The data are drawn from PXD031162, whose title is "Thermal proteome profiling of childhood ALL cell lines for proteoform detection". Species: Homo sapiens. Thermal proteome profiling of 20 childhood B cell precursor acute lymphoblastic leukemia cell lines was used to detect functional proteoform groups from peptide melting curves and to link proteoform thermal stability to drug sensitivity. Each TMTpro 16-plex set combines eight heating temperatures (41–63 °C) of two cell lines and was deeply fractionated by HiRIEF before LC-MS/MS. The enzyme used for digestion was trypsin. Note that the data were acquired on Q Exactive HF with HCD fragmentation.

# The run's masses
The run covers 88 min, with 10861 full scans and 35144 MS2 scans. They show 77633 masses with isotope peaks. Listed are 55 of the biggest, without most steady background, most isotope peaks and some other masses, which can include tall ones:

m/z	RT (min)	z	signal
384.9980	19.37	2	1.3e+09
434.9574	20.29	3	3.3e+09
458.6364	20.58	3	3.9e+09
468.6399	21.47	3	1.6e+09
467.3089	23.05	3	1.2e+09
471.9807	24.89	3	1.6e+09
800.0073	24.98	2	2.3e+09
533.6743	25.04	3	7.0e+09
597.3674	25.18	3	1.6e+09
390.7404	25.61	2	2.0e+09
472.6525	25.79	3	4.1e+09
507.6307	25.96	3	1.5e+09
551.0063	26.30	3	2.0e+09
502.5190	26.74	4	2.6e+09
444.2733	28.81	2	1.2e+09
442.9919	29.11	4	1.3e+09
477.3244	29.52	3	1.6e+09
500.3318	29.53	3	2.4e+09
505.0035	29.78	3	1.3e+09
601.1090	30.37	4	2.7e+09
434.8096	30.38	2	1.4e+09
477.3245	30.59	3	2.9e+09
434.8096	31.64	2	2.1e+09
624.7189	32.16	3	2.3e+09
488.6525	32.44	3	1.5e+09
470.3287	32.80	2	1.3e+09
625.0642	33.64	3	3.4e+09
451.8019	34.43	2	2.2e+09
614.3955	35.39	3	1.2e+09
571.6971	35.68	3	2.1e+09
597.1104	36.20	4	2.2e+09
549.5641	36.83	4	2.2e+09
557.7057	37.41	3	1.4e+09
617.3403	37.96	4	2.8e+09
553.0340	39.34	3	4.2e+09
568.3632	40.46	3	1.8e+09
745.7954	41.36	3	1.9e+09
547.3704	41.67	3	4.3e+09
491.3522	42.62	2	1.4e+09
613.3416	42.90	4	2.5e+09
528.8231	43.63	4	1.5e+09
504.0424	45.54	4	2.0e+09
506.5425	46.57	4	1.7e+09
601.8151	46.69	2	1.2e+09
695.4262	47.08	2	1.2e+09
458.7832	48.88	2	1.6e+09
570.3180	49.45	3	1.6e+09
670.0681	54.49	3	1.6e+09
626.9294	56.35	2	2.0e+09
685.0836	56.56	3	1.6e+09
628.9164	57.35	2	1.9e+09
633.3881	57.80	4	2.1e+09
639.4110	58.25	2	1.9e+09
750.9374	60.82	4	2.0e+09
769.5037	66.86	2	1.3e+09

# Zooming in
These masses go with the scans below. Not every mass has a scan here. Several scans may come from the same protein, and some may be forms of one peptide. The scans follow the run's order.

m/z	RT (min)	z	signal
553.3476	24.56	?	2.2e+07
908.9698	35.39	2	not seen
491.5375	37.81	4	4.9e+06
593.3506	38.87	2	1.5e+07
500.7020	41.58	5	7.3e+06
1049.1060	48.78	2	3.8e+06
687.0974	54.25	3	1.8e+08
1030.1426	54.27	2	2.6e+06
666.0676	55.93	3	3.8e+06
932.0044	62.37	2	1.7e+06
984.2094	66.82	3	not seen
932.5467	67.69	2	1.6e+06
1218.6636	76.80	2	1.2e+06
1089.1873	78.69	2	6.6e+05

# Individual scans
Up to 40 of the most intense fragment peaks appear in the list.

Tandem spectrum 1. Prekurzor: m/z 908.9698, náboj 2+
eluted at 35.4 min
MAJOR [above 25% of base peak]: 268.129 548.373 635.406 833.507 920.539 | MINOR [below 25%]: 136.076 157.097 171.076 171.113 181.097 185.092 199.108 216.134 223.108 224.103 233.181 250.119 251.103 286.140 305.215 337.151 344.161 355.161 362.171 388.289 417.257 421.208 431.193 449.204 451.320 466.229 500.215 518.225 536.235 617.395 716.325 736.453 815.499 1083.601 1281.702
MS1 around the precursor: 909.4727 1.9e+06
Fragment assignments:
m/z 451.320: y1 +K(tmtpro)
m/z 548.373: y2 +P
m/z 635.406: y3 +S
m/z 736.453: y4 +T
m/z 833.507: y5 +P
m/z 920.539: y6 +S
m/z 1083.601: y7 +Y
m/z 1281.702: y9 +PT
m/z 251.103: b2 +YS
m/z 449.204: b4 +PT
m/z 536.235: b5 +S
m/z 617.395: y3-H2O
m/z 815.499: y5-H2O
m/z 431.193: b4-H2O
m/z 518.225: b5-H2O
m/z 716.325: b7-H2O
m/z 223.108: a2
m/z 421.208: a4
m/z 157.097: SP-CO internal
m/z 171.113: PT-CO internal
m/z 181.097: PT-H2O internal
m/z 185.092: SP internal
m/z 199.108: PT internal
m/z 268.129: SPT-H2O internal
m/z 286.140: SPT internal
m/z 344.161: PTY-H2O internal
m/z 362.171: PTY internal
m/z 136.076: imm Y
m/z 305.215: whole tag
Peptide: YSPTSPTYSPTSPK(tmtpro) - very strong, 99%
Protein: DNA-directed RNA polymerase II subunit RPB1 (POLR2A, P24928)

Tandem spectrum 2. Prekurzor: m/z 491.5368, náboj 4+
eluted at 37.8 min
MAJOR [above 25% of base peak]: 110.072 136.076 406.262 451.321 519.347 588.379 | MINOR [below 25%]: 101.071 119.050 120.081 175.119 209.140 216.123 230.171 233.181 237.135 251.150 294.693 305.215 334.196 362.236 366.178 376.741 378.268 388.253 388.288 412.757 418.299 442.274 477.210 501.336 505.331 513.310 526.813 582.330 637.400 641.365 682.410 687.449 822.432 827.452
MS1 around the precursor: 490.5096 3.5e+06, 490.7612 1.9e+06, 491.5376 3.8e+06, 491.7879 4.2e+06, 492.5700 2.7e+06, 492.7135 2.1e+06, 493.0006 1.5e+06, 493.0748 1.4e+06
Fragment assignments:
m/z 451.321: y1 +K(tmtpro)
m/z 588.379: y2 +H
m/z 294.693: y2^2
m/z 687.449: y3 +V
m/z 412.757: y4^2 +H
m/z 526.813: y6^2 +DL
m/z 641.365: y8^2 +TQ
m/z 406.262: b1 +(tmtpro)-T
m/z 519.347: b2 +I
m/z 682.410: b3 +Y
m/z 582.330: y7-NH3^2
m/z 501.336: b2-H2O
m/z 378.268: a1
m/z 209.140: HV-CO internal
m/z 237.135: HV internal
m/z 251.150: LH internal
m/z 366.178: DLH internal
m/z 101.071: imm Q
m/z 110.072: imm H
m/z 136.076: imm Y
m/z 305.215: whole tag
Peptide: (tmtpro)-TIYTQDLHVHK(tmtpro) - very strong, 99%
Protein: Dedicator of cytokinesis protein 11 (DOCK11, Q5JSL3)

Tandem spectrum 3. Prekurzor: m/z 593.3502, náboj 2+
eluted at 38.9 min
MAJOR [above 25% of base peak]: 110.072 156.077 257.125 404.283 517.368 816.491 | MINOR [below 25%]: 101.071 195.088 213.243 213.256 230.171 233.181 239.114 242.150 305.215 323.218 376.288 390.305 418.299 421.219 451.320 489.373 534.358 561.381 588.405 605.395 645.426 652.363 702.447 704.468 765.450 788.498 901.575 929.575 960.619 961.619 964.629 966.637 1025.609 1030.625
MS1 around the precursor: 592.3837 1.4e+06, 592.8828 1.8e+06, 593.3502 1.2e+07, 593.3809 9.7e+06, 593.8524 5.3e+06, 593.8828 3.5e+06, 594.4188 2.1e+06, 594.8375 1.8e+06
Fragment assignments:
m/z 156.077: y1 +H
m/z 257.125: y2 +T
m/z 404.283: b1 +(tmtpro)-V
m/z 517.368: b2 +L
m/z 645.426: b3 +Q
m/z 702.447: b4 +G
m/z 816.491: b5 +N
m/z 929.575: b6 +I
m/z 1030.625: b7 +T
m/z 239.114: y2-H2O
m/z 376.288: a1
m/z 489.373: a2
m/z 788.498: a5
m/z 901.575: a6
m/z 242.150: LQ internal
m/z 101.071: imm Q
m/z 110.072: imm H
m/z 305.215: whole tag
Peptide: (tmtpro)-VLQGNITH - very strong, 99%
Protein: Dedicator of cytokinesis protein 11 (DOCK11, Q5JSL3)

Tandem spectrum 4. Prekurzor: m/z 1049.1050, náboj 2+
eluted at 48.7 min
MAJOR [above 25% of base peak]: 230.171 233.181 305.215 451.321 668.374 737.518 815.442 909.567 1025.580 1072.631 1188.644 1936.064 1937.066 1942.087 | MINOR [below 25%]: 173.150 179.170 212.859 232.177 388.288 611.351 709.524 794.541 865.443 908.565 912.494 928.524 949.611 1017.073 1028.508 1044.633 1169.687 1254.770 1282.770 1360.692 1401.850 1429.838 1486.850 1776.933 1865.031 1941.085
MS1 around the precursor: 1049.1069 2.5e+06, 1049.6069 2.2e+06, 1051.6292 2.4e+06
Fragment assignments:
m/z 451.321: y1 +K(tmtpro)
m/z 611.351: y2 +C(cam)
m/z 668.374: y3 +G
m/z 815.442: y4 +F
m/z 928.524: y5 +L
m/z 1025.580: y6 +P
m/z 1188.644: y7 +Y
m/z 1360.692: y9 +GD
m/z 737.518: b1 +(tmtpro)-K(tmtpro)
m/z 794.541: b2 +G
m/z 909.567: b3 +D
m/z 1072.631: b4 +Y
m/z 1169.687: b5 +P
m/z 1282.770: b6 +L
m/z 1429.838: b7 +F
m/z 1486.850: b8 +G
m/z 709.524: a1
m/z 1044.633: a4
m/z 1254.770: a6
m/z 1401.850: a7
m/z 305.215: whole tag
Peptide: (tmtpro)-K(tmtpro)GDYPLFGC(cam)K(tmtpro) - very strong, 99%
Protein: mRNA cap guanine-N(7) methyltransferase (RNMT, O43148)

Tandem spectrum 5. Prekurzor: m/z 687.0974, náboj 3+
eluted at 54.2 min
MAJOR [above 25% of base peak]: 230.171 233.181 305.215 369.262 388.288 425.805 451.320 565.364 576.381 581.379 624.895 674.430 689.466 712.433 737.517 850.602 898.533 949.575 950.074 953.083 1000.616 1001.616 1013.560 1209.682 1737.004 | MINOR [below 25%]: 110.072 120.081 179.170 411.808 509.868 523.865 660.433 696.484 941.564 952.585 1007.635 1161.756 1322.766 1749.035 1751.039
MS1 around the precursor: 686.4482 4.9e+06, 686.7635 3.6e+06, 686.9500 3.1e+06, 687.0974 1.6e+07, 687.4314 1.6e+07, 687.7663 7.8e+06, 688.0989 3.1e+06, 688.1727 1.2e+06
Fragment assignments:
m/z 451.320: y1 +K(tmtpro)
m/z 565.364: y2 +N
m/z 712.433: y3 +F
m/z 898.533: y5 +SV
m/z 1013.560: y6 +D
m/z 1209.682: y8 +PV
m/z 1322.766: y9 +L
m/z 737.517: b1 +(tmtpro)-K(tmtpro)
m/z 369.262: b1^2
m/z 850.602: b2 +L
m/z 425.805: b2^2
m/z 523.865: b4^2 +PV
m/z 1161.756: b5 +D
m/z 581.379: b5^2
m/z 624.895: b6^2 +S
m/z 674.430: b7^2 +V
m/z 120.081: imm F
m/z 305.215: whole tag
Peptide: (tmtpro)-K(tmtpro)LPVDSVFNK(tmtpro) - very strong, 99%
Protein: RNA-binding protein 25 (RBM25, P49756)

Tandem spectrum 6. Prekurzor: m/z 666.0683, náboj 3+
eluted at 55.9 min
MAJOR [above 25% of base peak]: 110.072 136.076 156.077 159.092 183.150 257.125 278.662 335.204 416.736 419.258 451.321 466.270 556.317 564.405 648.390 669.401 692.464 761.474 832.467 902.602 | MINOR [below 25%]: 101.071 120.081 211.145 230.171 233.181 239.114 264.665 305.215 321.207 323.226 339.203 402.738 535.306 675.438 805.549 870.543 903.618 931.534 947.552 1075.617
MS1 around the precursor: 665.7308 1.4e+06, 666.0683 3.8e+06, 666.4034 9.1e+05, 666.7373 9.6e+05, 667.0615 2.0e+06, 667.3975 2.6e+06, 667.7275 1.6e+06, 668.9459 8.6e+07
Fragment assignments:
m/z 451.321: y1 +K(tmtpro)
m/z 564.405: y2 +L
m/z 692.464: y3 +Q
m/z 805.549: y4 +L
m/z 902.602: y5 +P
m/z 419.258: b1 +(tmtpro)-N
m/z 556.317: b2 +H
m/z 278.662: b2^2
m/z 669.401: b3 +L
m/z 335.204: b3^2
m/z 832.467: b4 +Y
m/z 416.736: b4^2
m/z 931.534: b5 +V
m/z 466.270: b5^2
m/z 675.438: y3-NH3
m/z 183.150: PL-CO internal
m/z 211.145: PL internal
m/z 339.203: PLQ internal
m/z 101.071: imm Q
m/z 110.072: imm H
m/z 136.076: imm Y
m/z 305.215: whole tag
Peptide: (tmtpro)-NHLYVYPLQLK(tmtpro) - very strong, 99%
Protein: Dedicator of cytokinesis protein 11 (DOCK11, Q5JSL3)

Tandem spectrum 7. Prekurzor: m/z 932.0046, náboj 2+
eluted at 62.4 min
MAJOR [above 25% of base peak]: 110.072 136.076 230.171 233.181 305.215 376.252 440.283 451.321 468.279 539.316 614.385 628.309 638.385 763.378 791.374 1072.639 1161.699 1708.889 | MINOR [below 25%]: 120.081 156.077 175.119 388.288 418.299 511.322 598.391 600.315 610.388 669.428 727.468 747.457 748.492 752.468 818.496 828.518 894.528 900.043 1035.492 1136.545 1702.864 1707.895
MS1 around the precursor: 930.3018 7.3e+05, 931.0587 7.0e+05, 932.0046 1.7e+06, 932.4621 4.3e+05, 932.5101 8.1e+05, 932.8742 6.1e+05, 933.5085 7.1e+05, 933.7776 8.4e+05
Fragment assignments:
m/z 451.321: y1 +K(tmtpro)
m/z 614.385: y2 +Y
m/z 727.468: y3 +I
m/z 828.518: y4 +T
m/z 1072.639: y6 +PF
m/z 468.279: b1 +(tmtpro)-Y
m/z 628.309: b2 +C(cam)
m/z 791.374: b3 +Y
m/z 1035.492: b5 +PF
m/z 1136.545: b6 +T
m/z 440.283: a1
m/z 600.315: a2
m/z 763.378: a3
m/z 120.081: imm F
m/z 136.076: imm Y
m/z 305.215: whole tag
Peptide: (tmtpro)-YC(cam)YPFTIYK(tmtpro) - very strong, 99%
Protein: Dedicator of cytokinesis protein 11 (DOCK11, Q5JSL3)

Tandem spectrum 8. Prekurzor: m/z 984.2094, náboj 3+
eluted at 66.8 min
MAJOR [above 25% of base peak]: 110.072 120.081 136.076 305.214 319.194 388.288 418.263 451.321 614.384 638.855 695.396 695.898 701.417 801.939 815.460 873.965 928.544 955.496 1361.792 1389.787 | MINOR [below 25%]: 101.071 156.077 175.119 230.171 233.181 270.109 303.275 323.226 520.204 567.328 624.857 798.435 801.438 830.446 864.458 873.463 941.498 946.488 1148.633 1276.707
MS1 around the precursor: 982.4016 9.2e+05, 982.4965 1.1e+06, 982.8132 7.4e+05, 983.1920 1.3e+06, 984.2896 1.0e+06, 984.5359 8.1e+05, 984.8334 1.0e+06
Fragment assignments:
m/z 451.321: y1 +K(tmtpro)
m/z 614.384: y2 +Y
m/z 701.417: y3 +S
m/z 815.460: y4 +N
m/z 928.544: y5 +L
m/z 1276.707: b7
m/z 638.855: b7^2
m/z 1389.787: b8 +L
m/z 695.396: b8^2
m/z 801.438: b10^2 +PD
m/z 873.463: b12^2 +GS
m/z 798.435: y4-NH3
m/z 864.458: b12-H2O^2
m/z 946.488: b13-NH3^2
m/z 1361.792: a8
m/z 270.109: PDG internal
m/z 520.204: PDGSY internal
m/z 101.071: imm Q
m/z 120.081: imm F
m/z 136.076: imm Y
m/z 305.214: whole tag
m/z 695.898: b8^2 iso1
m/z 801.939: b10^2 iso1
m/z 873.965: b12^2 iso1
Peptide: (tmtpro)-RYFYLTQLPDGSYILNSYK(tmtpro) at M+1 - very strong, 99%
Protein: Dedicator of cytokinesis protein 11 (DOCK11, Q5JSL3)

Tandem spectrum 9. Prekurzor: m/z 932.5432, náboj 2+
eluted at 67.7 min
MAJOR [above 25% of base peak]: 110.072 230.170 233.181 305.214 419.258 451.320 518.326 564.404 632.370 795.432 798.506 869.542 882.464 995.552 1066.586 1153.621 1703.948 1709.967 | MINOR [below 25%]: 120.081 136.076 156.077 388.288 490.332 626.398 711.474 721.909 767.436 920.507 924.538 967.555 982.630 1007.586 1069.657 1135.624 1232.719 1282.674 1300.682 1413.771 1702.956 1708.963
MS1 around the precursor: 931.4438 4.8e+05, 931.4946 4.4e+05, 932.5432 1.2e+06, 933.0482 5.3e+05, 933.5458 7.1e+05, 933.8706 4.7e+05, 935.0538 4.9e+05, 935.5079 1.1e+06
Fragment assignments:
m/z 451.320: y1 +K(tmtpro)
m/z 564.404: y2 +L
m/z 711.474: y3 +F
m/z 798.506: y4 +S
m/z 869.542: y5 +A
m/z 982.630: y6 +L
m/z 1069.657: y7 +S
m/z 1232.719: y8 +Y
m/z 419.258: b1 +(tmtpro)-N
m/z 518.326: b2 +V
m/z 632.370: b3 +N
m/z 795.432: b4 +Y
m/z 882.464: b5 +S
m/z 995.552: b6 +L
m/z 1066.586: b7 +A
m/z 1153.621: b8 +S
m/z 1300.682: b9 +F
m/z 1413.771: b10 +L
m/z 1282.674: b9-H2O
m/z 490.332: a2
m/z 767.436: a4
m/z 967.555: a6
m/z 120.081: imm F
m/z 136.076: imm Y
m/z 305.214: whole tag
Peptide: (tmtpro)-NVNYSLASFLK(tmtpro) - very strong, 99%
Protein: Dedicator of cytokinesis protein 11 (DOCK11, Q5JSL3)

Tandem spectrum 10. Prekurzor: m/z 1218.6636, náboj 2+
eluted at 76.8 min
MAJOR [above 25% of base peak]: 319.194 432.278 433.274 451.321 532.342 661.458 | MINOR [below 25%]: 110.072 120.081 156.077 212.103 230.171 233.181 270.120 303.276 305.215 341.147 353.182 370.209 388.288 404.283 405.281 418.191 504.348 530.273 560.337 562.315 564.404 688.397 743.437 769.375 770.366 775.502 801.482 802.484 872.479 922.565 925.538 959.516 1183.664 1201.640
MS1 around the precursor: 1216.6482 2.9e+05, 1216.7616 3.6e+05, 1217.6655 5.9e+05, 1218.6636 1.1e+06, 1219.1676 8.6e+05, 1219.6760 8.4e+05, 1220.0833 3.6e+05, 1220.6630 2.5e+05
Fragment assignments:
m/z 451.321: y1 +K(tmtpro)
m/z 564.404: y2 +L
m/z 661.458: y3 +P
m/z 775.502: y4 +N
m/z 922.565: y5 +F
m/z 433.274: b1 +(tmtpro)-Q
m/z 532.342: b2 +V
m/z 743.437: b4 +PN
m/z 872.479: b5 +E
m/z 959.516: b6 +S
m/z 405.281: a1
m/z 504.348: a2
m/z 212.103: PN internal
m/z 341.147: PNE internal
m/z 120.081: imm F
m/z 305.215: whole tag
Peptide: (tmtpro)-QVPNESFFNFFNPLK(tmtpro) - very strong, 99%
Protein: Nucleosome assembly protein 1-like 4 (NAP1L4, Q99733)

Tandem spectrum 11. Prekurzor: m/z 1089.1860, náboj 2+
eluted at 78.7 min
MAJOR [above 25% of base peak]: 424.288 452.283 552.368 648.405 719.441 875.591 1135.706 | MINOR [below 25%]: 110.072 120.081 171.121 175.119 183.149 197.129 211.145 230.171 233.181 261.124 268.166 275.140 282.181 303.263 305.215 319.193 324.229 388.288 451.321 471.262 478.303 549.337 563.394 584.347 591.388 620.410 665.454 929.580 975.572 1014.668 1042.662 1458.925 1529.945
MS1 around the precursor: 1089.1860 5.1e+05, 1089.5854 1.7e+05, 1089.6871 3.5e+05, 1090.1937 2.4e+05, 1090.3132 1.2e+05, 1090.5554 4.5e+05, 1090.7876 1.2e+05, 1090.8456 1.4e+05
Fragment assignments:
m/z 451.321: y1 +K(tmtpro)
m/z 552.368: y2 +T
m/z 665.454: y3 +I
m/z 875.591: y5 +PL
m/z 1135.706: y7 +PY
m/z 1458.925: y10 +PLI
m/z 452.283: b1 +(tmtpro)-F
m/z 549.337: b2 +P
m/z 648.405: b3 +V
m/z 719.441: b4 +A
m/z 929.580: b6 +PL
m/z 1042.662: b7 +I
m/z 424.288: a1
m/z 620.410: a3
m/z 1014.668: a7
m/z 183.149: PL-CO internal
m/z 197.129: PV internal
m/z 211.145: PL internal
m/z 261.124: PY internal
m/z 268.166: PVA internal
m/z 282.181: APL internal
m/z 324.229: PLI internal
m/z 471.262: IPYP internal
m/z 478.303: PVAPL internal
m/z 584.347: PLIPY internal
m/z 591.388: PVAPLI internal
m/z 120.081: imm F
m/z 305.215: whole tag
Peptide: (tmtpro)-FPVAPLIPYPLITK(tmtpro) - very strong, 99%
Protein: RNA-binding protein 25 (RBM25, P49756)

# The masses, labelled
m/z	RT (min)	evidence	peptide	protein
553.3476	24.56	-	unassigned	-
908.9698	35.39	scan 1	YSPTSPTYSPTSPK(tmtpro)	POLR2A
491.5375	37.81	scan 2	(tmtpro)-TIYTQDLHVHK(tmtpro)	DOCK11
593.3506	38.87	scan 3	(tmtpro)-VLQGNITH	DOCK11
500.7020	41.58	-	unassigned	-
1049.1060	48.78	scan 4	(tmtpro)-K(tmtpro)GDYPLFGC(cam)K(tmtpro)	RNMT
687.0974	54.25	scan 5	(tmtpro)-K(tmtpro)LPVDSVFNK(tmtpro)	RBM25
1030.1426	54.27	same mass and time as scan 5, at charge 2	(tmtpro)-K(tmtpro)LPVDSVFNK(tmtpro)	RBM25
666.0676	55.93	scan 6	(tmtpro)-NHLYVYPLQLK(tmtpro)	DOCK11
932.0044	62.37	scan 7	(tmtpro)-YC(cam)YPFTIYK(tmtpro)	DOCK11
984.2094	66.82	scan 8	(tmtpro)-RYFYLTQLPDGSYILNSYK(tmtpro) at M+1	DOCK11
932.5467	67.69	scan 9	(tmtpro)-NVNYSLASFLK(tmtpro)	DOCK11
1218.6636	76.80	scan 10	(tmtpro)-QVPNESFFNFFNPLK(tmtpro)	NAP1L4
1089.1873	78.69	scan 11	(tmtpro)-FPVAPLIPYPLITK(tmtpro)	RBM25

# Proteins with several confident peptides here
- Scans 2, 3, 6, 7, 8 and 9: 6 peptides of Dedicator of cytokinesis protein 11 (DOCK11, Q5JSL3). These scans cover residues 191-209, 484-491, 632-651, 820-830 and 1022-1032 of its 2073 residues.
- Scans 5 and 11: 2 peptides of RNA-binding protein 25 (RBM25, P49756). These scans cover residues 248-261 and 688-697 of its 843 residues.